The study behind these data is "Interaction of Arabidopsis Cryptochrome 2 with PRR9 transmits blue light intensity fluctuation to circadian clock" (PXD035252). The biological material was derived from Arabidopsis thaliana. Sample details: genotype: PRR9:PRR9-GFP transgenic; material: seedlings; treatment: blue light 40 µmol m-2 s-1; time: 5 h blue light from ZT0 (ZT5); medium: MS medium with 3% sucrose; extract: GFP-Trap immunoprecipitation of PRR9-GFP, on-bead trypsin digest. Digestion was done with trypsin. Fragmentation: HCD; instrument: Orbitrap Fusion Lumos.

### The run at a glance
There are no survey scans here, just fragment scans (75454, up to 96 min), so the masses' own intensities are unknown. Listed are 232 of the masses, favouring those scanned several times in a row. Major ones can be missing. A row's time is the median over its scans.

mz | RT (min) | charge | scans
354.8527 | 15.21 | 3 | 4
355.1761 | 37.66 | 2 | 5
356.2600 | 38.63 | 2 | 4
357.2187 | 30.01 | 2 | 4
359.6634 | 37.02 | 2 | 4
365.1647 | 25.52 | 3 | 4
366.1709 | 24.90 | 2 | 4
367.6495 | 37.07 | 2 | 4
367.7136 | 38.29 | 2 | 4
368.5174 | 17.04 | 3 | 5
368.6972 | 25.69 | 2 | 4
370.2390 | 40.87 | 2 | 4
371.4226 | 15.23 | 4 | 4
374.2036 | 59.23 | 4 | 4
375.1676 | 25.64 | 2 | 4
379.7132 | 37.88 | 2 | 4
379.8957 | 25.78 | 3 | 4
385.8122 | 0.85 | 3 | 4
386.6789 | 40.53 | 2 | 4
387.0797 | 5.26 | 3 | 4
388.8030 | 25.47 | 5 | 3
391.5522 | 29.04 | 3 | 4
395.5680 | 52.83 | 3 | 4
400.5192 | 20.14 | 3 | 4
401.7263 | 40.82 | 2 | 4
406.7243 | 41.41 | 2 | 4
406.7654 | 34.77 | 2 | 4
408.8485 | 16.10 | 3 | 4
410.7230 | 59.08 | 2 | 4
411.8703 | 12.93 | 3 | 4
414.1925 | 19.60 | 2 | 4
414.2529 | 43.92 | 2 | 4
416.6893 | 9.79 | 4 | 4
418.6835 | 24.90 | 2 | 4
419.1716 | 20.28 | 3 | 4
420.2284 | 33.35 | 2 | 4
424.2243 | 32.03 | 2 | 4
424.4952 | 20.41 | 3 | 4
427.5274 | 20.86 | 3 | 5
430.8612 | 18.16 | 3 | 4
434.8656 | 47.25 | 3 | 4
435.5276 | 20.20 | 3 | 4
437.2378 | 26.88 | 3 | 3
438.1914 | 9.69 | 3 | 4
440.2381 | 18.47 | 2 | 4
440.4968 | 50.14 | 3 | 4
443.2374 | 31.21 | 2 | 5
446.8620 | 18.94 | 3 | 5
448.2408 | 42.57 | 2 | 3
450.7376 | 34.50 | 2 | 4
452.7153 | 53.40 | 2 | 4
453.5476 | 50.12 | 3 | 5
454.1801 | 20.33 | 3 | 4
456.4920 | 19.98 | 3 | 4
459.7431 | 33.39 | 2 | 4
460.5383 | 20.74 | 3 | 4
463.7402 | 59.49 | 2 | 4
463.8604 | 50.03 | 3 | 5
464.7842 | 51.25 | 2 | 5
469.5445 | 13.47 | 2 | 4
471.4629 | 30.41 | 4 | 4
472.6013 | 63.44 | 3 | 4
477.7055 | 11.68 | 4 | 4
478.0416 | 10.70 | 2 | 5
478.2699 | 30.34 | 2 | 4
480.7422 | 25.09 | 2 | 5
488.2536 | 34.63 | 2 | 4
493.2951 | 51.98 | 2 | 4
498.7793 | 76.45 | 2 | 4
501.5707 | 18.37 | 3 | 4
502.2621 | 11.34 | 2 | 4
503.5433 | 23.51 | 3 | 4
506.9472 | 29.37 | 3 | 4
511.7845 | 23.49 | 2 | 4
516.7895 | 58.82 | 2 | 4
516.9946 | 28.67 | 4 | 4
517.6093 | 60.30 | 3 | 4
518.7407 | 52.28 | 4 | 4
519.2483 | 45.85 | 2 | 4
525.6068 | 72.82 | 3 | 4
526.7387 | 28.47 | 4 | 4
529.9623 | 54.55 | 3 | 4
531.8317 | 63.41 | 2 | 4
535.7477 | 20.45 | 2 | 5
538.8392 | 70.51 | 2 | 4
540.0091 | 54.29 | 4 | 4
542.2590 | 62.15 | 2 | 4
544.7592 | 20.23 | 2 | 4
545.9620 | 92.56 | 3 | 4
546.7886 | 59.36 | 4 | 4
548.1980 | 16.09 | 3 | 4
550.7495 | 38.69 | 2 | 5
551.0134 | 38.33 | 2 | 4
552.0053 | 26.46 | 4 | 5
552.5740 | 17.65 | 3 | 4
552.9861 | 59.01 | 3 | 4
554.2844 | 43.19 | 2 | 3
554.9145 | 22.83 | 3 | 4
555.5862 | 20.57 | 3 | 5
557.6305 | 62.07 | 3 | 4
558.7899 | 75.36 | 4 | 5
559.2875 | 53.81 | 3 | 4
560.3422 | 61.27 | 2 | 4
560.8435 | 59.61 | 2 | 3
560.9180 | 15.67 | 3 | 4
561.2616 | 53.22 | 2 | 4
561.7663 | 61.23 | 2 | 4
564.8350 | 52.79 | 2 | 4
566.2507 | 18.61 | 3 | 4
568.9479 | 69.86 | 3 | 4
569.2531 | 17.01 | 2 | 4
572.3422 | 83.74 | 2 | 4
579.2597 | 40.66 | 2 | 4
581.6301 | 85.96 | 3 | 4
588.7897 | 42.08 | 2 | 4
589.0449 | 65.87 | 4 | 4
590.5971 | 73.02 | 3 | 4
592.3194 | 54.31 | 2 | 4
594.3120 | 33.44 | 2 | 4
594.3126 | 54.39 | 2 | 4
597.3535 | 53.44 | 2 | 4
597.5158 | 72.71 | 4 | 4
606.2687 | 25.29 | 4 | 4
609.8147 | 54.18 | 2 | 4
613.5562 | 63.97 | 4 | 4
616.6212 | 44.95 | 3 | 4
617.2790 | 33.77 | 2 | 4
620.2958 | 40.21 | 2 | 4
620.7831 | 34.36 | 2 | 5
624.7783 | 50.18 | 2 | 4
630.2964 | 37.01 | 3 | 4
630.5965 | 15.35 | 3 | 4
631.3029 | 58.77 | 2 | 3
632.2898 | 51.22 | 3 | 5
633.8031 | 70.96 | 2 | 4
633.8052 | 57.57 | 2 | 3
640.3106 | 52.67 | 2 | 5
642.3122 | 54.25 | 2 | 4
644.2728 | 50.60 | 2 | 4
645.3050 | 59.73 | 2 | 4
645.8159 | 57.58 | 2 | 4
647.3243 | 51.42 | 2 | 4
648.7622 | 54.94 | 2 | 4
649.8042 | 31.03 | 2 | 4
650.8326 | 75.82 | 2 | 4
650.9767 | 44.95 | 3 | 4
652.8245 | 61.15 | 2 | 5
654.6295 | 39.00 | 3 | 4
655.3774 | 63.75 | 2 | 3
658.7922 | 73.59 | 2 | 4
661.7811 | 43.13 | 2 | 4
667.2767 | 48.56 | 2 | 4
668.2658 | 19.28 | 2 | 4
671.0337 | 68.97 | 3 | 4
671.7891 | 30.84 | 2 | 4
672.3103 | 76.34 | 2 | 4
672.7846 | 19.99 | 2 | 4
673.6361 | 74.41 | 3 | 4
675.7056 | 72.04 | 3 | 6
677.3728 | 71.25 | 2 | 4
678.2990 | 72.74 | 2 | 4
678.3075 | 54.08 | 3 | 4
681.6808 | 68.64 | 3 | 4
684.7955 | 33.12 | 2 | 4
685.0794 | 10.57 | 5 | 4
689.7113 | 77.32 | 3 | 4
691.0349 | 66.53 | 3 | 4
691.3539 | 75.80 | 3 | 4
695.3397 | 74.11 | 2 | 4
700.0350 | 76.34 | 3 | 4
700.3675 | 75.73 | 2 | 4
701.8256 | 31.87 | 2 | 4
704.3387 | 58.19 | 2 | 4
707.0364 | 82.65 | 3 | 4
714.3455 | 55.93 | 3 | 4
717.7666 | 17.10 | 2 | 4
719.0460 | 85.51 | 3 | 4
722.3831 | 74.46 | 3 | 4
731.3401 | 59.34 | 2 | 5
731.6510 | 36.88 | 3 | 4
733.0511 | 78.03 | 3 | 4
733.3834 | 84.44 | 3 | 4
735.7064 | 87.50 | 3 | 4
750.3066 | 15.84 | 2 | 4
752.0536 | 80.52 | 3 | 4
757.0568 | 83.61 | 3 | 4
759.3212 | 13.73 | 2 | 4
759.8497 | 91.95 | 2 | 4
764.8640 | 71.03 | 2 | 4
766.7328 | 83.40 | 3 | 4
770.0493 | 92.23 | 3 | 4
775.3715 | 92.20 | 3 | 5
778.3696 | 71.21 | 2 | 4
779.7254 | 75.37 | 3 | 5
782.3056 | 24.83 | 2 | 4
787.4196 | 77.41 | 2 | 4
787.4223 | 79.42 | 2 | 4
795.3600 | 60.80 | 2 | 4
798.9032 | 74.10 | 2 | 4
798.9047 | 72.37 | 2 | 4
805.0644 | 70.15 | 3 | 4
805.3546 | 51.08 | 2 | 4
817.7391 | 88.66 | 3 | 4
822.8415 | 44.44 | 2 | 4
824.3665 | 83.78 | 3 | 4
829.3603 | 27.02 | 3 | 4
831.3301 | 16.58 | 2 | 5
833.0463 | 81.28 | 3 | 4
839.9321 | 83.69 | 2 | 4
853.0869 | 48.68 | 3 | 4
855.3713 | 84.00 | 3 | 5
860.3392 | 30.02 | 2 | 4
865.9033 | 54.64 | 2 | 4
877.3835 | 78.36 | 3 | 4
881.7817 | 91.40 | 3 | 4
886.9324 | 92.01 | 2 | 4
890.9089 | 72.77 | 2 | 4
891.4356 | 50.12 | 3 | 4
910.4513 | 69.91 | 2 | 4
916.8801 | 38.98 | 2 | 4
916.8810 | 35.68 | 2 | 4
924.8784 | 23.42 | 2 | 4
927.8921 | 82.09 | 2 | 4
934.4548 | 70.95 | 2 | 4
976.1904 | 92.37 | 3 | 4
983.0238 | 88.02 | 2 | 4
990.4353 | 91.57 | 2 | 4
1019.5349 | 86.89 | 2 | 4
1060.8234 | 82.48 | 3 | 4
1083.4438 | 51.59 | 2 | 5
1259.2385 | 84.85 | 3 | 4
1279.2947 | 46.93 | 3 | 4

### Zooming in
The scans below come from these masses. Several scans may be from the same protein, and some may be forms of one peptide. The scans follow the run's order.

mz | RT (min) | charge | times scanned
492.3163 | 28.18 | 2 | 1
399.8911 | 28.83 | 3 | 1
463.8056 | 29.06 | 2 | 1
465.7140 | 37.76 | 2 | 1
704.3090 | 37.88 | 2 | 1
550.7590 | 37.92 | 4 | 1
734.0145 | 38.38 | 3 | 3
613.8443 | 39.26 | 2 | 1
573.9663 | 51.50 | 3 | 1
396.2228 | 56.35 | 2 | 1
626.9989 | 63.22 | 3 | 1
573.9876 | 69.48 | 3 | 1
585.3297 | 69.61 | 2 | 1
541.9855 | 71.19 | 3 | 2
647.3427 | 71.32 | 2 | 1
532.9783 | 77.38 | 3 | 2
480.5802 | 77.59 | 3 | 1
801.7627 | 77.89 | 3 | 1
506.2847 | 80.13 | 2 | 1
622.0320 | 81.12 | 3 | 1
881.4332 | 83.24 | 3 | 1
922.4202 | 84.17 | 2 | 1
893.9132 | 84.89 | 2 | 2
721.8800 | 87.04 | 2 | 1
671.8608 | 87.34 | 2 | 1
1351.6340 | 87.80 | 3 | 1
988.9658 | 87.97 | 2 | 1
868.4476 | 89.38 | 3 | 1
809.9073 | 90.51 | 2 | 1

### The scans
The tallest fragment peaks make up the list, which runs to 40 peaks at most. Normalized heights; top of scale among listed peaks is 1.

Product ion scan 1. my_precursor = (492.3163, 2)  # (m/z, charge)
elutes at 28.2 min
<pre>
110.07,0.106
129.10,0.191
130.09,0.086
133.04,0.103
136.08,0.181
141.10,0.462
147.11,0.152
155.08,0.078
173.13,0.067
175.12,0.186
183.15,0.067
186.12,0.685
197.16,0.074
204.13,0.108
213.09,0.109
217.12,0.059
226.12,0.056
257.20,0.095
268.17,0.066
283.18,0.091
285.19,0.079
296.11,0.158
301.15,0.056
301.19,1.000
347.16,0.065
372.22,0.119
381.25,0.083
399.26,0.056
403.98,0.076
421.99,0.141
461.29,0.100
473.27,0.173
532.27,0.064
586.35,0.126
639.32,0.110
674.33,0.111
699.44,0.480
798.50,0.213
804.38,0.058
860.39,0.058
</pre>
Call: (+57.02)-KVIITAPGK
Estimated confidence: uncertain
Lower-ranked matches: (+57.02)-KVLITAPGK - uncertain
Mass alone cannot separate the I and L versions.
Interpreted peaks (best match): y(1)-H2O at 129.10, y(1)-NH3 at 130.09, y(1) at 147.11, PG internal at 155.08, b(1) at 186.12, y(2) at 204.13, APG internal at 226.12, a(2) at 257.20, b(2)-NH3 at 268.17, y(3)-H2O at 283.18, b(2) at 285.19, y(3) at 301.19, y(4) at 372.22, b(3)-NH3 at 381.25, IITA internal at 399.26, y(5) at 473.27, y(6) at 586.35, y(7) at 699.44, y(8) at 798.50

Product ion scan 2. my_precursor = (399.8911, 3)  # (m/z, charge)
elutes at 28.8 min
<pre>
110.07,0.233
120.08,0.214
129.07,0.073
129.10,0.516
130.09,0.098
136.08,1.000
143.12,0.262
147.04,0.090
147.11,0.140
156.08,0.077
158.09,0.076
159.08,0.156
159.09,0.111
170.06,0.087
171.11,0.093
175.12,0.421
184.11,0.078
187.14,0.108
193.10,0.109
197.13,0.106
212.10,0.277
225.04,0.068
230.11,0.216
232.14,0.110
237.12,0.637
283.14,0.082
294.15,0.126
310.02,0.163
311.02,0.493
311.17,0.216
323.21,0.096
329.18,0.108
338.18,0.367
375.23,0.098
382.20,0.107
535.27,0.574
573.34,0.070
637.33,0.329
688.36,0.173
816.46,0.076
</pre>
Call: VAPNKDEVLGR
Estimated confidence: secure
Interpreted peaks: a(2) at 143.12, y(1)-NH3 at 158.09, b(2) at 171.11, y(1) at 175.12, y(2) at 232.14, b(4) at 382.20, y(5) at 573.34, y(6) at 688.36, y(7) at 816.46

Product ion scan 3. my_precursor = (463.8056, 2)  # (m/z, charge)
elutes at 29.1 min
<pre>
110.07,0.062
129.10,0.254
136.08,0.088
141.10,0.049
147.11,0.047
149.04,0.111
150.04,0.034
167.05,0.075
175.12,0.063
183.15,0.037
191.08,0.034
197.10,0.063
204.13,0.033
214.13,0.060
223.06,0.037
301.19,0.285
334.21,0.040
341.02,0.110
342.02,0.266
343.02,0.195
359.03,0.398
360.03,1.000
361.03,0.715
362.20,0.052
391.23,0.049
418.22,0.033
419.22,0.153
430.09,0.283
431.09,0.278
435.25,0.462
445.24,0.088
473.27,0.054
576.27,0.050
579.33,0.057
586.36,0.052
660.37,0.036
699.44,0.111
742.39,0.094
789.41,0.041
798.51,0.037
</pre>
Call: KVIITAPGK
Estimated confidence: uncertain
Lower-ranked matches: KVLITAPGK - uncertain
Mass alone cannot separate the I and L versions.
Interpreted peaks (best match): y(1)-H2O at 129.10, y(1) at 147.11, y(2) at 204.13, y(3) at 301.19, y(5) at 473.27, y(6) at 586.36, y(7) at 699.44, y(8) at 798.51

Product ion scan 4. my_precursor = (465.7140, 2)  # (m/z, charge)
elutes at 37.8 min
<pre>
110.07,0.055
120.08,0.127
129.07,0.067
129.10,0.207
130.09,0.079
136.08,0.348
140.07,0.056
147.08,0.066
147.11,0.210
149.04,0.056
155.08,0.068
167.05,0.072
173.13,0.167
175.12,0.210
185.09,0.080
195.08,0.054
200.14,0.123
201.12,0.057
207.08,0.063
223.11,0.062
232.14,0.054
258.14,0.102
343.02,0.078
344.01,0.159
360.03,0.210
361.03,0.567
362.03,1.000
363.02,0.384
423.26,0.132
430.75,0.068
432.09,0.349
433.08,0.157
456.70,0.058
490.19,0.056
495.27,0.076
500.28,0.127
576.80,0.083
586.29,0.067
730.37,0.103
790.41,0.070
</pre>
Call: QTDYFEK
Estimated confidence: probable
Interpreted peaks: imm F at 120.08, y(1)-H2O at 129.10, y(1)-NH3 at 130.09, imm Y at 136.08, y(1) at 147.11, y(2)-H2O at 258.14, p-H2O^2 at 456.70, b(4)-H2O at 490.19, y(4) at 586.29

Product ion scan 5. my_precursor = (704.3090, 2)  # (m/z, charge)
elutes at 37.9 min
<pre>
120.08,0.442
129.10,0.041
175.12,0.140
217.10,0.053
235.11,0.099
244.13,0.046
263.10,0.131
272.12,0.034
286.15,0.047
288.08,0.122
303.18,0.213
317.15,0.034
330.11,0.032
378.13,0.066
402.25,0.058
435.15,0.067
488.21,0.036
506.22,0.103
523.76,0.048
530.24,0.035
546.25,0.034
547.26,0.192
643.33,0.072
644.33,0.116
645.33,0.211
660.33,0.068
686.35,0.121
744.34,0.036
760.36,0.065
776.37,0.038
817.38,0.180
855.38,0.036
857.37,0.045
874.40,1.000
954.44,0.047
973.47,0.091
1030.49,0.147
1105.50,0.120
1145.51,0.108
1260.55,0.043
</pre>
Call: FDDGVGGDNEVQR
Estimated confidence: secure
Interpreted peaks: imm F at 120.08, y(1) at 175.12, a(2) at 235.11, b(2) at 263.10, DGV internal at 272.12, y(2)-NH3 at 286.15, DDG internal at 288.08, y(2) at 303.18, b(3) at 378.13, y(3) at 402.25, b(4) at 435.15, y(5) at 645.33, y(6) at 760.36, y(7) at 817.38, y(8)-NH3 at 857.37, y(8) at 874.40, y(9) at 973.47, y(10) at 1030.49, y(11) at 1145.51, y(12) at 1260.55

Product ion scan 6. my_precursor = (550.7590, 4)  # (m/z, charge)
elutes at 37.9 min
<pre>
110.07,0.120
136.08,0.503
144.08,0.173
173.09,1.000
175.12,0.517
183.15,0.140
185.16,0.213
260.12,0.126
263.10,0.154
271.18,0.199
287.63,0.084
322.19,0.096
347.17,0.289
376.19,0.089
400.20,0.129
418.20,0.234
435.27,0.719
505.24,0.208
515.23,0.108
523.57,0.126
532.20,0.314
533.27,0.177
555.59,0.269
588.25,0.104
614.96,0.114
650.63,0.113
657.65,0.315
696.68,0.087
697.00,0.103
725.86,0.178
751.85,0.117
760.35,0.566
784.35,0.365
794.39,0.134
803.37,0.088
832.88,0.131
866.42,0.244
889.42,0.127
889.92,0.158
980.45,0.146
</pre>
Call: VYHSHDGLAPHSHEPIYSPG
Estimated confidence: probable
Interpreted peaks: imm H at 110.07, imm Y at 136.08, y(2) at 173.09, y(3) at 260.12, b(3) at 400.20, b(15)^3 at 555.59, PHSHE internal at 588.25, b(14)^2 at 784.35, b(15)^2 at 832.88, b(16)^2 at 889.42, b(16)^2 iso1 at 889.92, b(9) at 980.45

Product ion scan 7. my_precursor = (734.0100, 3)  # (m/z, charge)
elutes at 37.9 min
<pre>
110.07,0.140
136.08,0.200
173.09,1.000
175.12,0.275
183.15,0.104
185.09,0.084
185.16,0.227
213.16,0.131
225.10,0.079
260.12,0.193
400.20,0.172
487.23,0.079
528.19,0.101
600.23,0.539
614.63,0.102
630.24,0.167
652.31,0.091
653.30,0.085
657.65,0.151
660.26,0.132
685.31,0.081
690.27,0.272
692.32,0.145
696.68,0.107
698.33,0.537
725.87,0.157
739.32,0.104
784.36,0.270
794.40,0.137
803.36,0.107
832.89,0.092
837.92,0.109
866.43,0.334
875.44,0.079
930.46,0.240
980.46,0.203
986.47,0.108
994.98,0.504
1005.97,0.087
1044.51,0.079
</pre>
The same neutral mass as scan 6, at another charge and at about the same time. Shared peaks include scan 6's b(3), b(9), b(14)^2, b(15)^2, y(2) and y(3).
Call: VYHSHDGLAPHSHEPIYSPG
Estimated confidence: probable
Interpreted peaks: imm H at 110.07, imm Y at 136.08, y(2) at 173.09, y(3) at 260.12, b(3) at 400.20, b(4) at 487.23, b(6) at 739.32, b(14)^2 at 784.36, b(15)^2 at 832.89, b(9) at 980.46, y(9) at 986.47

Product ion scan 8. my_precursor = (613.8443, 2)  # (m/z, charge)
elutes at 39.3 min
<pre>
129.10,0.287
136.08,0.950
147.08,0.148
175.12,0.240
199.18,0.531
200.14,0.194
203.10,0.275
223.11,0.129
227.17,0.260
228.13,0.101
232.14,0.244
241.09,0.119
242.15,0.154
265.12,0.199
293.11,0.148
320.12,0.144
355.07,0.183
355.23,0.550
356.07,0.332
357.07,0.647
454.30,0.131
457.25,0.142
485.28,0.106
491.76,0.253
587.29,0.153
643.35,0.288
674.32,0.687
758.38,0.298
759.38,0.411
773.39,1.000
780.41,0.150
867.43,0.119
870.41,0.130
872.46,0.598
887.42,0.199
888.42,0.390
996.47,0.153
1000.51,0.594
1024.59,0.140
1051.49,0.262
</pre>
Call: IIQVVSNRNPS
Estimated confidence: secure
Interpreted peaks: a(2) at 199.18, QV-CO internal at 200.14, y(2) at 203.10, b(2) at 227.17, QV internal at 228.13, IQ internal at 242.15, b(3) at 355.23, b(4) at 454.30, VSNR internal at 457.25, y(9)-H2O^2 at 491.76, y(5) at 587.29, y(6) at 674.32, y(7) at 773.39, y(8) at 872.46, y(9) at 1000.51, b(9) at 1024.59

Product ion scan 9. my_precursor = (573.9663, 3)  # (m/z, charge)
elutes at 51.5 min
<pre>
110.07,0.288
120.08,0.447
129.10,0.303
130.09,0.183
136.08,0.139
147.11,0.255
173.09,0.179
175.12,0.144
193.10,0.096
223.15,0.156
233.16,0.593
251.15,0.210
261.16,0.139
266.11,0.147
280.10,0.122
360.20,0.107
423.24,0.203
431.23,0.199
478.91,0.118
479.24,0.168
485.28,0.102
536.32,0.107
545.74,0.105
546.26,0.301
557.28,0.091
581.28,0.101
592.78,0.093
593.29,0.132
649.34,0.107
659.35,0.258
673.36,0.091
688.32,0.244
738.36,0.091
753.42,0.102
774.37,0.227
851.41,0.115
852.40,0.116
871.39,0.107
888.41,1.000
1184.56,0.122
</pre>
Call: TALHIAAC(+57.02)EGHVDVVK
Estimated confidence: secure
Interpreted peaks: imm H at 110.07, y(1)-H2O at 129.10, y(1)-NH3 at 130.09, y(1) at 147.11, b(2) at 173.09, b(4) at 423.24, y(13)^3 at 478.91, y(13)^3 iso1 at 479.24, b(5) at 536.32, y(10)^2 at 557.28, b(11)^2 at 581.28, y(11)^2 at 592.78, y(11)^2 iso1 at 593.29, y(12)^2 at 649.34, b(13)^2 at 688.32, y(7) at 753.42, y(11) at 1184.56

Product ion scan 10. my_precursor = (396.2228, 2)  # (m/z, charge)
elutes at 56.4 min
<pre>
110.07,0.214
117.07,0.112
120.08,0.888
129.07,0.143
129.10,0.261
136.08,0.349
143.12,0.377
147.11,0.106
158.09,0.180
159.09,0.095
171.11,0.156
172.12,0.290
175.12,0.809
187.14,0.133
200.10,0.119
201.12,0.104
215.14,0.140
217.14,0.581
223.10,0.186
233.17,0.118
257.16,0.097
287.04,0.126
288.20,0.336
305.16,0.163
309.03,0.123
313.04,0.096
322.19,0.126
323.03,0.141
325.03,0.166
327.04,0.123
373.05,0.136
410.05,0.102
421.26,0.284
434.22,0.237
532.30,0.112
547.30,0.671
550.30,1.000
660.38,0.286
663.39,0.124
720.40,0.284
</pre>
Call: AGIEVFR
Estimated confidence: secure
Interpreted peaks: imm F at 120.08, b(2) at 129.07, GI-CO internal at 143.12, y(1)-NH3 at 158.09, GI internal at 171.11, y(1) at 175.12, y(2)-NH3 at 305.16, y(2) at 322.19, y(3) at 421.26, y(4) at 550.30, y(5) at 663.39, y(6) at 720.40

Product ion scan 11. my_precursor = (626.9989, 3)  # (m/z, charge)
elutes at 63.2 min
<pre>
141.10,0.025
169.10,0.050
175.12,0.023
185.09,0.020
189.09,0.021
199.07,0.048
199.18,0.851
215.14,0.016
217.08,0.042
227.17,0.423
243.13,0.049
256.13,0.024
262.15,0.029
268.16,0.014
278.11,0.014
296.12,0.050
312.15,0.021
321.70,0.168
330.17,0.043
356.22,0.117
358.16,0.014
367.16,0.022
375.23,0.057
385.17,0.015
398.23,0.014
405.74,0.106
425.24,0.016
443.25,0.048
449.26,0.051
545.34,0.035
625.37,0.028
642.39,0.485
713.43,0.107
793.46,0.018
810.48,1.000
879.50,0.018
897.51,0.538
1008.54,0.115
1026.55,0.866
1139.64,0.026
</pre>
Call: VEFGLPDLESRTQIFK
Estimated confidence: uncertain
Interpreted peaks: y(4)^2 at 268.16, y(7) at 879.50, y(8) at 1008.54
Probable second peptide in the scan: LIESPAPGIISR (2+), giving y(1) at 175.12, b(2) at 227.17, y(2) at 262.15, b(3) at 356.22, y(3) at 375.23, b(4) at 443.25, y(5) at 545.34, y(6) at 642.39, y(7) at 713.43, y(8) at 810.48, y(9) at 897.51, y(10) at 1026.55, y(11) at 1139.64

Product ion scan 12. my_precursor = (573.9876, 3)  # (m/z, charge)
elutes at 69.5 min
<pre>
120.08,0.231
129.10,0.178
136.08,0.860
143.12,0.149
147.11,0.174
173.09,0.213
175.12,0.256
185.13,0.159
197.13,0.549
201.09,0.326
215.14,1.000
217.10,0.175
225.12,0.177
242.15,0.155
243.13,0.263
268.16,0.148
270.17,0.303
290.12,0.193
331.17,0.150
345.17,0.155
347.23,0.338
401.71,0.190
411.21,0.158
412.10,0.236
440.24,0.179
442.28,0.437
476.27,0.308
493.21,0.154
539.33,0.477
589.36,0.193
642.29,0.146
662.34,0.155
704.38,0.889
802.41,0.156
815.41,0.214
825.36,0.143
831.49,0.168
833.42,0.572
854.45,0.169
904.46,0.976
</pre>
Call: KC(+57.02)EVTAILSLYGLPR
Estimated confidence: outside chance
Interpreted peaks: imm Y at 136.08, y(1) at 175.12, b(6)^2 at 345.17, b(7)^2 at 401.71, y(4) at 442.28, b(7) at 802.41
Probable second peptide in the scan: ELAEDIESLK (2+), giving y(1) at 147.11, b(2) at 243.13, y(3) at 347.23, y(4) at 476.27, y(5) at 589.36, y(6) at 704.38, y(7) at 833.42, y(8) at 904.46

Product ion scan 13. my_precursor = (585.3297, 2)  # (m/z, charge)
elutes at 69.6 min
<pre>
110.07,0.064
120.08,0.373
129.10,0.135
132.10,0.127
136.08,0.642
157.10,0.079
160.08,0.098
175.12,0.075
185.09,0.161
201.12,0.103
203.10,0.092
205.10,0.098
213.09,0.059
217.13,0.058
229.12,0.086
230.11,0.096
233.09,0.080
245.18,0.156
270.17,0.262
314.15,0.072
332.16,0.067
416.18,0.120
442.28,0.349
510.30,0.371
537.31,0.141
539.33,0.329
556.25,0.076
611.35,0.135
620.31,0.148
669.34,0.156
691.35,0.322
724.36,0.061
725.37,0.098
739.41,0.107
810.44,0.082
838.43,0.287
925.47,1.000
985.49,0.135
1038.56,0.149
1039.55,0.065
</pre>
Call: KGGPGITQADLL
Estimated confidence: secure
Interpreted peaks: y(1) at 132.10, y(2) at 245.18, TQAD internal at 416.18, b(6) at 510.30, b(7) at 611.35, b(8) at 739.41, b(9) at 810.44, b(10) at 925.47, b(11) at 1038.56

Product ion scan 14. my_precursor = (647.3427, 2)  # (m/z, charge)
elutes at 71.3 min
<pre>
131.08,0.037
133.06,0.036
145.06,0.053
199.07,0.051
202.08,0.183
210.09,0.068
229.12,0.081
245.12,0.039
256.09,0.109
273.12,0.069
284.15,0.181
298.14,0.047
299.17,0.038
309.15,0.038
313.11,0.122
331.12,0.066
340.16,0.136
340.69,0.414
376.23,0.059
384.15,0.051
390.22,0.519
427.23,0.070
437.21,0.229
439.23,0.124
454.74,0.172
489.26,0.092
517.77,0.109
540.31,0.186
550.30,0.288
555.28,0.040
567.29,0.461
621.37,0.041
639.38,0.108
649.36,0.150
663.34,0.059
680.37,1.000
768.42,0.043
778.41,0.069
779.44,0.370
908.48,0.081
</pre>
Call: QAVNVAPASDPPK
Estimated confidence: outside chance
Interpreted peaks: b(3) at 299.17, y(10)-H2O^2 at 489.26, b(7)-NH3 at 663.34, b(7) at 680.37

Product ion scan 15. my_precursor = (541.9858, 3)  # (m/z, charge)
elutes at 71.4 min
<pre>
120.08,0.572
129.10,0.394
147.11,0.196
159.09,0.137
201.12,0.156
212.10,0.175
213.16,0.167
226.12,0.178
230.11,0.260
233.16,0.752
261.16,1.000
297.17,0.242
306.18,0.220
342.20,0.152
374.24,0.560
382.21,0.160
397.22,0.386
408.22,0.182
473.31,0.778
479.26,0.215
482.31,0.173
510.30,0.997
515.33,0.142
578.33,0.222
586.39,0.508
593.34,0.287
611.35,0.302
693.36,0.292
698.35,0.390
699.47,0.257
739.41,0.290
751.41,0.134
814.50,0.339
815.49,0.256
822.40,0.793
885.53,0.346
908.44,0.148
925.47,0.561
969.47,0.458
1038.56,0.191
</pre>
Relative to scan 13, the neutral mass is about 454.29 Da heavier. The peaks in common include scan 13's b(6), b(7), b(8), b(10) and b(11). Moved by the same mass: scan 13's y(1) to 586.39 (y(5) here), y(2) to 699.47 (y(6) here).
Call: KGGPGITQADLLVINK
Estimated confidence: secure
Interpreted peaks: y(1)-H2O at 129.10, y(1) at 147.11, GGP internal at 212.10, LV internal at 213.16, b(3)-NH3 at 226.12, TQ internal at 230.11, y(2) at 261.16, b(7)-H2O^2 at 297.17, b(7)^2 at 306.18, DLL internal at 342.20, y(3) at 374.24, b(5) at 397.22, y(4) at 473.31, a(6) at 482.31, b(6) at 510.30, y(5) at 586.39, b(7)-H2O at 593.34, b(7) at 611.35, y(6) at 699.47, b(8) at 739.41, y(7) at 814.50, y(8) at 885.53, b(10)-NH3 at 908.44, b(10) at 925.47, b(11) at 1038.56
Probable second peptide in the scan: IFEDVANFK (2+), giving y(3) at 408.22, y(4) at 479.26, y(5) at 578.33, y(6) at 693.36, y(7) at 822.40, y(8) at 969.47

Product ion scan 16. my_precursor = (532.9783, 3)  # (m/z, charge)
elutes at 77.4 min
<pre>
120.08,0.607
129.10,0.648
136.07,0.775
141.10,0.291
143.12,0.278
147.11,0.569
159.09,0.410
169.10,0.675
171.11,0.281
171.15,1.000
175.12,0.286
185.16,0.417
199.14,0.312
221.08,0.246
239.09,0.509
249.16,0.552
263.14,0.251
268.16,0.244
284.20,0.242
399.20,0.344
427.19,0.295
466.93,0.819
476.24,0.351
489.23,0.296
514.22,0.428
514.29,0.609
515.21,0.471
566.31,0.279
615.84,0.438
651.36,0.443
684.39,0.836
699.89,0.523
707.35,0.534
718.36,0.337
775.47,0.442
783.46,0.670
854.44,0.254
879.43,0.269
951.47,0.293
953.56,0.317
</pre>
Call: VVPAVTEEVKDALVK
Estimated confidence: probable
Interpreted peaks: y(1)-H2O at 129.10, y(1) at 147.11, a(2) at 171.15, b(2) at 199.14, y(13)^3 at 466.93, y(10)^2 at 566.31, y(11)^2 at 615.84, y(12)^2 at 651.36, y(13)^2 at 699.89

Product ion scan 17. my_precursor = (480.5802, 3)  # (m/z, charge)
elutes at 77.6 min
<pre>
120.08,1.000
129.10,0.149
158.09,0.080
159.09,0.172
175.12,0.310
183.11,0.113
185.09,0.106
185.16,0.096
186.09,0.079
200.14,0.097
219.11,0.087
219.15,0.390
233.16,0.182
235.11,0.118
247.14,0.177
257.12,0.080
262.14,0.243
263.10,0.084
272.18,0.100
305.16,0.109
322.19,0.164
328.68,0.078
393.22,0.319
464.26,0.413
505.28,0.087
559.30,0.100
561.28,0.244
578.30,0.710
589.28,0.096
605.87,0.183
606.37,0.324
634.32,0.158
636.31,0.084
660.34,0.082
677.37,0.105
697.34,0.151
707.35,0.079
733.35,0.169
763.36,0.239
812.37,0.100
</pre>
Call: (+57.02)-KTFAEEVNAAFR
Estimated confidence: outside chance
Interpreted peaks: imm F at 120.08, y(1)-NH3 at 158.09, y(1) at 175.12, NA internal at 186.09, FA internal at 219.11, NAA internal at 257.12, y(2)-NH3 at 305.16, y(2) at 322.19, y(3) at 393.22, y(4) at 464.26, b(4) at 505.28, y(5)-NH3 at 561.28, y(5) at 578.30, b(5) at 634.32, y(6)-NH3 at 660.34, y(6) at 677.37, b(6) at 763.36

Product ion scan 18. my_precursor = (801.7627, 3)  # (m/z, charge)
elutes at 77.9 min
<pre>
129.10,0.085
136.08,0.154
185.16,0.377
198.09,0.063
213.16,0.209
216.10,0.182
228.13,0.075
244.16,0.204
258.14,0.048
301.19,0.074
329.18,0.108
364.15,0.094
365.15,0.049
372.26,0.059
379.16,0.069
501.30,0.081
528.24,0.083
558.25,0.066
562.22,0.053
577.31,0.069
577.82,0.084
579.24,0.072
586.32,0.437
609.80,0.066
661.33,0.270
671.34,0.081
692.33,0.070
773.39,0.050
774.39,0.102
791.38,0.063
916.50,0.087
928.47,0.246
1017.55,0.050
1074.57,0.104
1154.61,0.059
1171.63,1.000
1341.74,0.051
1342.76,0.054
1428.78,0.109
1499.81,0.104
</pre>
Call: VLTNYEAIASGLPGTSSQIEKPK
Estimated confidence: secure
Interpreted peaks: y(1)-H2O at 129.10, imm Y at 136.08, a(2) at 185.16, TN-H2O internal at 198.09, b(2) at 213.16, TN internal at 216.10, y(2) at 244.16, EK internal at 258.14, LTN internal at 329.18, YEA internal at 364.15, y(3) at 372.26, TNY internal at 379.16, y(4) at 501.30, PGTSSQ internal at 558.25, y(11)-H2O^2 at 577.31, y(11)-NH3^2 at 577.82, y(11)^2 at 586.32, b(7)-H2O at 773.39, b(7) at 791.38, y(8) at 916.50, y(9) at 1017.55, y(10) at 1074.57, y(11)-NH3 at 1154.61, y(11) at 1171.63, y(13) at 1341.74, y(14) at 1428.78, y(15) at 1499.81

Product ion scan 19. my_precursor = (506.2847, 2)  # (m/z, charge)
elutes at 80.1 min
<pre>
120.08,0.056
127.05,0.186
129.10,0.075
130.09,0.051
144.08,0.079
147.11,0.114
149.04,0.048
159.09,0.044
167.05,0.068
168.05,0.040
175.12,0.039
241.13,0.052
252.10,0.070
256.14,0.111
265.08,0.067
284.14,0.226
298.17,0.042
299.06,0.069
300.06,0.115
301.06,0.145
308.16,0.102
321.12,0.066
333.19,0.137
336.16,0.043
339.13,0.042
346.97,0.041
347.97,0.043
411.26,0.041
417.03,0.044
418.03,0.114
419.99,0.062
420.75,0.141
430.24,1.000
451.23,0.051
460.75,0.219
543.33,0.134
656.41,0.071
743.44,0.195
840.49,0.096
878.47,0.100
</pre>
Call: (+57.02)-NPSLLPWK
Estimated confidence: probable
Interpreted peaks: y(1)-H2O at 129.10, y(1)-NH3 at 130.09, a(1) at 144.08, y(1) at 147.11, imm W at 159.09, a(2) at 241.13, b(2)-NH3 at 252.10, PW-CO internal at 256.14, PW internal at 284.14, PSL internal at 298.17, y(2) at 333.19, b(3)-NH3 at 339.13, PSLL internal at 411.26, y(7)^2 at 420.75, y(3) at 430.24, b(4)-H2O at 451.23, y(4) at 543.33, y(5) at 656.41, y(6) at 743.44, y(7) at 840.49

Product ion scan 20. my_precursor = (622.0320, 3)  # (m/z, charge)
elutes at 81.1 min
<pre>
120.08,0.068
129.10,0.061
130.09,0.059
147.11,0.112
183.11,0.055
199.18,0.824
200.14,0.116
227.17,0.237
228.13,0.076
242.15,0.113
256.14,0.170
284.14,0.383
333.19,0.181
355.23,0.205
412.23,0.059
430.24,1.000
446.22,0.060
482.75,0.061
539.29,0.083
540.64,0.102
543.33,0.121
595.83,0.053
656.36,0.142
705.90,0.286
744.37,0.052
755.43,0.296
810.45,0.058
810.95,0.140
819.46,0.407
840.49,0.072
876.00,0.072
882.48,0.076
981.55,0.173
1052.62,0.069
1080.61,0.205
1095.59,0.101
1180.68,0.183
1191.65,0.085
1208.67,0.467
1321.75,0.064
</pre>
Against scan 8, the neutral mass is about 637.40 Da heavier. Shared peaks include that scan's b(2) and b(3). Moved by the same mass: that scan's y(2) to 840.49 (y(7) here).
Call: IIQVVSNRNPSLLPWK
Estimated confidence: secure
Interpreted peaks: y(1)-H2O at 129.10, y(1)-NH3 at 130.09, y(1) at 147.11, a(2) at 199.18, QV-CO internal at 200.14, b(2) at 227.17, QV internal at 228.13, IQ internal at 242.15, PW-CO internal at 256.14, PW internal at 284.14, y(2) at 333.19, b(3) at 355.23, y(3)-H2O at 412.23, y(3) at 430.24, y(4) at 543.33, b(11)-H2O^2 at 595.83, y(11)^2 at 656.36, y(12)^2 at 705.90, y(13)^2 at 755.43, y(14)-H2O^2 at 810.45, y(14)-NH3^2 at 810.95, y(14)^2 at 819.46, y(7) at 840.49, y(15)^2 at 876.00, a(11) at 1180.68, b(11)-NH3 at 1191.65, b(11) at 1208.67, b(12) at 1321.75

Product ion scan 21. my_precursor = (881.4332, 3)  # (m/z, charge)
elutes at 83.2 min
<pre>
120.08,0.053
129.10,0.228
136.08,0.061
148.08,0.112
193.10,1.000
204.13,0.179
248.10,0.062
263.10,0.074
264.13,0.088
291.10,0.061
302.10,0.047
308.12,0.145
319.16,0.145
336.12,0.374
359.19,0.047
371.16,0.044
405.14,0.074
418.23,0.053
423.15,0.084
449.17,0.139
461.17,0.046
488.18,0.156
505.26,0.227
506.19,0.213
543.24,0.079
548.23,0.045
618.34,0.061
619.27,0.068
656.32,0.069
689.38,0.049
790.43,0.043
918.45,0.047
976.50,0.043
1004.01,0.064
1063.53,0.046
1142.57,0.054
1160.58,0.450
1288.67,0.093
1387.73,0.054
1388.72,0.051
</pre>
Call: (+57.02)-YDSTLGIFDADVKPSGETAISVDGK
Estimated confidence: favoured
Interpreted peaks: imm F at 120.08, y(1)-H2O at 129.10, imm Y at 136.08, a(1) at 193.10, y(2) at 204.13, FD internal at 263.10, DAD internal at 302.10, a(2) at 308.12, y(3) at 319.16, b(2) at 336.12, STLG internal at 359.19, PSGE internal at 371.16, b(3)-H2O at 405.14, y(4) at 418.23, b(3) at 423.15, FDAD internal at 449.17, y(5) at 505.26, b(4)-H2O at 506.19, PSGETA internal at 543.24, y(6) at 618.34, b(5)-H2O at 619.27, y(7) at 689.38, y(8) at 790.43, y(18)^2 at 918.45, y(10) at 976.50, y(11) at 1063.53, y(12)-H2O at 1142.57, y(12) at 1160.58, y(13) at 1288.67, y(14) at 1387.73

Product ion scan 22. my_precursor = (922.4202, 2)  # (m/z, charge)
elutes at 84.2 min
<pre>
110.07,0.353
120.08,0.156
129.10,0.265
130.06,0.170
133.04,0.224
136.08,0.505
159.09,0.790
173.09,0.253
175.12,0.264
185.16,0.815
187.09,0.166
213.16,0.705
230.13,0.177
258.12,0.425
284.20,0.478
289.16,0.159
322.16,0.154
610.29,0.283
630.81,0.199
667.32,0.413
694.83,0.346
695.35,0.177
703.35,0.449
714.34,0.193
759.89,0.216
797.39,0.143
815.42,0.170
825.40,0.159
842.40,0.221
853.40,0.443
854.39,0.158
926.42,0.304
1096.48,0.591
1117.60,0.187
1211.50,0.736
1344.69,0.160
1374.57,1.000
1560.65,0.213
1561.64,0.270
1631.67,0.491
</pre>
Call: not identified

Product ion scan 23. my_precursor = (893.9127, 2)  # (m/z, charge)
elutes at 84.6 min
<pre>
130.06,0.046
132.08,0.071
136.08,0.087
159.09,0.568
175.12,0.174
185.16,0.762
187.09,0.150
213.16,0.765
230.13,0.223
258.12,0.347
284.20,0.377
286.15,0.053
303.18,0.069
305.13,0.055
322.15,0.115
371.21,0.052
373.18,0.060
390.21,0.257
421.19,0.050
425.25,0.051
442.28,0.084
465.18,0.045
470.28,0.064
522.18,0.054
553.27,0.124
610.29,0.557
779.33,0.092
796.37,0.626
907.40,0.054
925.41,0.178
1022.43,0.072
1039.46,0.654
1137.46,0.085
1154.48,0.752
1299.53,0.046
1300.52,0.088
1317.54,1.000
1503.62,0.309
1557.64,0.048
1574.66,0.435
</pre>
Call: VIAWYDNEWGYSQR
Estimated confidence: secure
Interpreted peaks: imm Y at 136.08, imm W at 159.09, y(1) at 175.12, a(2) at 185.16, b(2) at 213.16, AW-CO internal at 230.13, AW internal at 258.12, b(3) at 284.20, y(2)-NH3 at 286.15, y(2) at 303.18, IAW internal at 371.21, y(3)-NH3 at 373.18, y(3) at 390.21, AWY internal at 421.19, a(4) at 442.28, WYD internal at 465.18, b(4) at 470.28, YDNE internal at 522.18, y(4) at 553.27, y(5) at 610.29, y(6) at 796.37, y(7)-H2O at 907.40, y(7) at 925.41, y(8)-NH3 at 1022.43, y(8) at 1039.46, y(9)-NH3 at 1137.46, y(9) at 1154.48, y(10)-H2O at 1299.53, y(10)-NH3 at 1300.52, y(10) at 1317.54, y(11) at 1503.62, y(12)-NH3 at 1557.64, y(12) at 1574.66

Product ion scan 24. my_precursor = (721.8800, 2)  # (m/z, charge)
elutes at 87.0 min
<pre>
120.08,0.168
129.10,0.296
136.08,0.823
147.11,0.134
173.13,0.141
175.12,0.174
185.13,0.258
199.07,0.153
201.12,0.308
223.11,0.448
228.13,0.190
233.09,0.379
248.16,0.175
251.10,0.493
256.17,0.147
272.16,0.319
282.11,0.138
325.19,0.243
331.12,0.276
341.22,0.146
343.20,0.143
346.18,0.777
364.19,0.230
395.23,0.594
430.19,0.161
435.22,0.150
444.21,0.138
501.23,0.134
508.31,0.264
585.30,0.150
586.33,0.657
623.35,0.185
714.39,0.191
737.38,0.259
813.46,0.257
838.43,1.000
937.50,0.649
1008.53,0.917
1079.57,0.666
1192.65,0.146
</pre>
Call: YSLAAVTNDIFTK
Estimated confidence: secure
Interpreted peaks: imm F at 120.08, y(1)-H2O at 129.10, imm Y at 136.08, y(1) at 147.11, SL-CO internal at 173.13, LA internal at 185.13, SL internal at 201.12, a(2) at 223.11, b(2)-H2O at 233.09, y(2) at 248.16, b(2) at 251.10, LAA internal at 256.17, SLA internal at 272.16, TND internal at 331.12, SLAA internal at 343.20, b(3)-H2O at 346.18, b(3) at 364.19, y(3) at 395.23, VTND internal at 430.19, b(4) at 435.22, TNDI internal at 444.21, y(4) at 508.31, y(6) at 737.38, y(7) at 838.43, y(8) at 937.50, y(9) at 1008.53, y(10) at 1079.57, y(11) at 1192.65

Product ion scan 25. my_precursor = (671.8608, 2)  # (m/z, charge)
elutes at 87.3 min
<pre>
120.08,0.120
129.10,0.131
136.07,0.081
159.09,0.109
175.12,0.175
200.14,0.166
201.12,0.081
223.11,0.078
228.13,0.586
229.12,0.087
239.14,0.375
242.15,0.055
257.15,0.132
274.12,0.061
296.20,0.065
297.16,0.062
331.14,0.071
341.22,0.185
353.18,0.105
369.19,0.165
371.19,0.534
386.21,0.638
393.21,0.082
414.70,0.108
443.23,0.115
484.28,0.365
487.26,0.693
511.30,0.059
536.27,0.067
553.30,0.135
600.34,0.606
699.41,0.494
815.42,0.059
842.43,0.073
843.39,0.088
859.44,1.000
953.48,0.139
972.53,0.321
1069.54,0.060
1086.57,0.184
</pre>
Call: (+42.01)-TLNLC(+57.02)VLTPNR
Estimated confidence: secure
Interpreted peaks: y(1) at 175.12, LN-CO internal at 200.14, LN internal at 228.13, b(2)-H2O at 239.14, b(2) at 257.15, LC(+57.02) internal at 274.12, LNL internal at 341.22, b(3)-H2O at 353.18, y(3)-NH3 at 369.19, b(3) at 371.19, y(3) at 386.21, b(4) at 484.28, y(4) at 487.26, y(5) at 600.34, y(6) at 699.41, y(7) at 859.44, y(8) at 972.53, y(9)-NH3 at 1069.54, y(9) at 1086.57

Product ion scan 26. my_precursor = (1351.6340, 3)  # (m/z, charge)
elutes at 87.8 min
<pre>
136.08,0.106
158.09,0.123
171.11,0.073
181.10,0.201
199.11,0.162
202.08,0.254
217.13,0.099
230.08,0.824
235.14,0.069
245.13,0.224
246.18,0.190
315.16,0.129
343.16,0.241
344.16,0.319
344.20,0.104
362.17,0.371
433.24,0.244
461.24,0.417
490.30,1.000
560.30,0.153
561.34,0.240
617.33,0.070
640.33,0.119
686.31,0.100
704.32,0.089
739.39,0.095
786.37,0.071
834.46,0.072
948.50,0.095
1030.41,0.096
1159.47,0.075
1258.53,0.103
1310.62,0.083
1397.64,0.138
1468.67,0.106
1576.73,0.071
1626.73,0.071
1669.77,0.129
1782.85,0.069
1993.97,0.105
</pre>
Call: (+57.02)-GDIPTYVVGVNADAYSHDEPIISNASC(+57.02)TTNC(+57.02)LAPFVK
Estimated confidence: outside chance
Interpreted peaks: imm Y at 136.08, PT-CO internal at 171.11, PT-H2O internal at 181.10, PT internal at 199.11, a(2) at 202.08, PF-CO internal at 217.13, b(2) at 230.08, PF internal at 245.13, y(2) at 246.18, a(3) at 315.16, b(3) at 343.16, PTY-H2O internal at 344.16, PFV internal at 344.20, PTY internal at 362.17, PTYV internal at 461.24, y(4) at 490.30, PTYVV internal at 560.30, y(5) at 561.34, PTYVVG internal at 617.33, b(6)-H2O at 686.31, b(6) at 704.32, y(7) at 834.46, y(8) at 948.50, y(11) at 1310.62, y(12) at 1397.64, y(15) at 1669.77, y(16) at 1782.85

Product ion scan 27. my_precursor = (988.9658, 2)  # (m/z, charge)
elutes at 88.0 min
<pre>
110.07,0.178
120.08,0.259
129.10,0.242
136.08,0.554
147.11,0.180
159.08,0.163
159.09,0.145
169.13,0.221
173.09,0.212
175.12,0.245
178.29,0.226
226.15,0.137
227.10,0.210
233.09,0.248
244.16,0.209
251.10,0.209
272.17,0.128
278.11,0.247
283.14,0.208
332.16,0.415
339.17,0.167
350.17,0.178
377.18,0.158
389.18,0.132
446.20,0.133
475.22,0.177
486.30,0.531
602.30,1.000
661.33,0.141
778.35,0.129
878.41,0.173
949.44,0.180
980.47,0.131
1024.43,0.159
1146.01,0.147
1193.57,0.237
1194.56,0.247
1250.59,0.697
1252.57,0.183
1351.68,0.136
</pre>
Call: YSVYNVGPFAFEPTC(+57.02)PK isolated at M+1
Estimated confidence: secure
Interpreted peaks: imm F at 120.08, y(1)-H2O at 129.10, imm Y at 136.08, y(1) at 147.11, y(2)-H2O at 226.15, EP internal at 227.10, b(2)-H2O at 233.09, y(2) at 244.16, b(2) at 251.10, YN internal at 278.11, b(3)-H2O at 332.16, b(3) at 350.17, VYN internal at 377.18, y(8)^2 at 475.22, y(5) at 602.30, y(7) at 878.41, y(8) at 949.44, y(10) at 1193.57, y(10) iso1 at 1194.56, y(11) at 1250.59

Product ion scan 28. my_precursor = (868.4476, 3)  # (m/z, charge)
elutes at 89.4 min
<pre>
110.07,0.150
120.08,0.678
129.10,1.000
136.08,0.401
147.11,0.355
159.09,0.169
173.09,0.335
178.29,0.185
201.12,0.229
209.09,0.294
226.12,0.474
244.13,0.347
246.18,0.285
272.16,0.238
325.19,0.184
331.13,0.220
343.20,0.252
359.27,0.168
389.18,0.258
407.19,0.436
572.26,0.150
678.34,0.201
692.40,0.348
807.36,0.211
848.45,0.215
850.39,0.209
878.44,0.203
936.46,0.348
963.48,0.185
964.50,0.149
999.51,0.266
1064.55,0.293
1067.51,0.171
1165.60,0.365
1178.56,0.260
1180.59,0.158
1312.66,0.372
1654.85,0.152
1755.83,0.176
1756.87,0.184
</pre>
Call: DKYSLAAVTNDIFTKEDGEFLVK
Estimated confidence: secure
Interpreted peaks: imm F at 120.08, y(1)-H2O at 129.10, imm Y at 136.08, y(1) at 147.11, SL internal at 201.12, b(2)-H2O at 226.12, b(2) at 244.13, y(2) at 246.18, SLA internal at 272.16, TND internal at 331.13, SLAA internal at 343.20, y(3) at 359.27, b(3)-H2O at 389.18, b(3) at 407.19, b(6) at 678.34, y(6) at 692.40, b(8) at 848.45, y(15)^2 at 878.44, y(8) at 936.46, y(17)^2 at 963.48, y(9) at 1064.55, y(10) at 1165.60, b(11) at 1178.56, y(21)^2 at 1180.59, y(11) at 1312.66, y(14) at 1654.85

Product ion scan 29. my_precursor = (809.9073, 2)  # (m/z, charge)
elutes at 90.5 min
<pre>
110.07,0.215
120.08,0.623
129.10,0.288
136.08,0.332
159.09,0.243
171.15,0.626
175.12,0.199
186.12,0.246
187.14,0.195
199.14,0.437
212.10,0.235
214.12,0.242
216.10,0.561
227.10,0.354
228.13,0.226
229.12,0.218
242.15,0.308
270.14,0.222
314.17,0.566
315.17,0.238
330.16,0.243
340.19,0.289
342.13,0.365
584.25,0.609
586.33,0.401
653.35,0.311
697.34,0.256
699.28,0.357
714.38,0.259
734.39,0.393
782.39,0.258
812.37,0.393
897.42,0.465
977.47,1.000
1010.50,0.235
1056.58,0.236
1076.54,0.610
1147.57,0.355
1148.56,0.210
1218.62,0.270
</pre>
Call: TDLAAAVGADLSVMER
Estimated confidence: probable
Interpreted peaks: y(1) at 175.12, AAA internal at 214.12, AVG internal at 228.13, AAV internal at 242.15, b(3) at 330.16, y(6) at 734.39, y(9) at 977.47, y(10) at 1076.54, y(11) at 1147.57, y(12) at 1218.62
Probable second peptide in the scan: VVDPELEDLQTNVF (2+), giving b(2) at 199.14, b(3) at 314.17, b(6) at 653.35, b(7) at 782.39, b(8) at 897.42, b(9) at 1010.50

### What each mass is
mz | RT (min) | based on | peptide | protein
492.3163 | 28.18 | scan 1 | (+57.02)-KVIITAPGK (I or L uncertain) | GAPA1 (or a close relative)
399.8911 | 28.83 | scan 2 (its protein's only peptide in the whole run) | VAPNKDEVLGR | FTIP3 (or a close relative) (rests on one peptide)
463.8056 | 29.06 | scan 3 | KVIITAPGK (I or L uncertain) | GAPA1 (or a close relative)
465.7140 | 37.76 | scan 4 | QTDYFEK | WHY1
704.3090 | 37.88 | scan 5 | FDDGVGGDNEVQR | RPT1A
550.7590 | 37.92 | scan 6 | VYHSHDGLAPHSHEPIYSPG | UREG
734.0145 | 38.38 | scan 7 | VYHSHDGLAPHSHEPIYSPG | UREG
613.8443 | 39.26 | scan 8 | IIQVVSNRNPS | GAPA1
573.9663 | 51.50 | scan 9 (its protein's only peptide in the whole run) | TALHIAAC(+57.02)EGHVDVVK | Uncharacterized protein At2g31800 (Q9SKC0) (rests on one peptide)
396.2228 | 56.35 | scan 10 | AGIEVFR | PCMP-A3
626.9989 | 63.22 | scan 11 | VEFGLPDLESRTQIFK (only a guess) | RPT1A, if the peptide is right
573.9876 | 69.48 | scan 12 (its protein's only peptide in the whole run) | KC(+57.02)EVTAILSLYGLPR (only a guess) | Uncharacterized protein (A0A5S9Y5W8), if the peptide is right (rests on one peptide)
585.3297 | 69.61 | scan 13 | KGGPGITQADLL | UREG
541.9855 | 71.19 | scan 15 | KGGPGITQADLLVINK | UREG
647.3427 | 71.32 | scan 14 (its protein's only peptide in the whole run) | QAVNVAPASDPPK (only a guess) | AGD5, if the peptide is right (rests on one peptide)
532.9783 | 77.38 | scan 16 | VVPAVTEEVKDALVK | At2g40290
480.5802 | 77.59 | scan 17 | (+57.02)-KTFAEEVNAAFR (only a guess) | GAPA1 (or a close relative), if the peptide is right
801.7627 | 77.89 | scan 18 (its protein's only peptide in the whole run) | VLTNYEAIASGLPGTSSQIEKPK | TOL9 (rests on one peptide)
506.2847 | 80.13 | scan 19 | (+57.02)-NPSLLPWK | GAPA1
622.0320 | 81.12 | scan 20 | IIQVVSNRNPSLLPWK | GAPA1
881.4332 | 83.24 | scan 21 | (+57.02)-YDSTLGIFDADVKPSGETAISVDGK (uncertain) | GAPA1, if the peptide is right
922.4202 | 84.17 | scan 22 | unknown | -
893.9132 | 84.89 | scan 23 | VIAWYDNEWGYSQR | GAPA1 (or a close relative)
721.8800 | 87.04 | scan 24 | YSLAAVTNDIFTK | UREG
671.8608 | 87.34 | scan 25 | (+42.01)-TLNLC(+57.02)VLTPNR | atpE
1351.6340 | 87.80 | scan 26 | (+57.02)-GDIPTYVVGVNADAYSHDEPIISNASC(+57.02)TTNC(+57.02)LAPFVK (only a guess) | GAPA1, if the peptide is right
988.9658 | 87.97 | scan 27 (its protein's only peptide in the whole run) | YSVYNVGPFAFEPTC(+57.02)PK isolated at M+1 | AGP30 (rests on one peptide)
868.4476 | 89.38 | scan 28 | DKYSLAAVTNDIFTKEDGEFLVK | UREG
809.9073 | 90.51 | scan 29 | TDLAAAVGADLSVMER | UREG

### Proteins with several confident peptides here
- Scans 1, 3, 8, 19, 20 and 23: 5 peptides of Glyceraldehyde-3-phosphate dehydrogenase GAPA1, chloroplastic (GAPA1, P25856). These scans cover residues 133-148, 178-186 and 370-383 of its 396 residues. 2 of the peptides could also come from a close relative. Scans 17, 21 and 26 may belong here too.
- Scans 6, 7, 13, 15, 24, 28 and 29: 6 peptides of Urease accessory protein G (UREG, O64700). These scans cover residues 36-55, 99-121 and 202-233 of its 275 residues.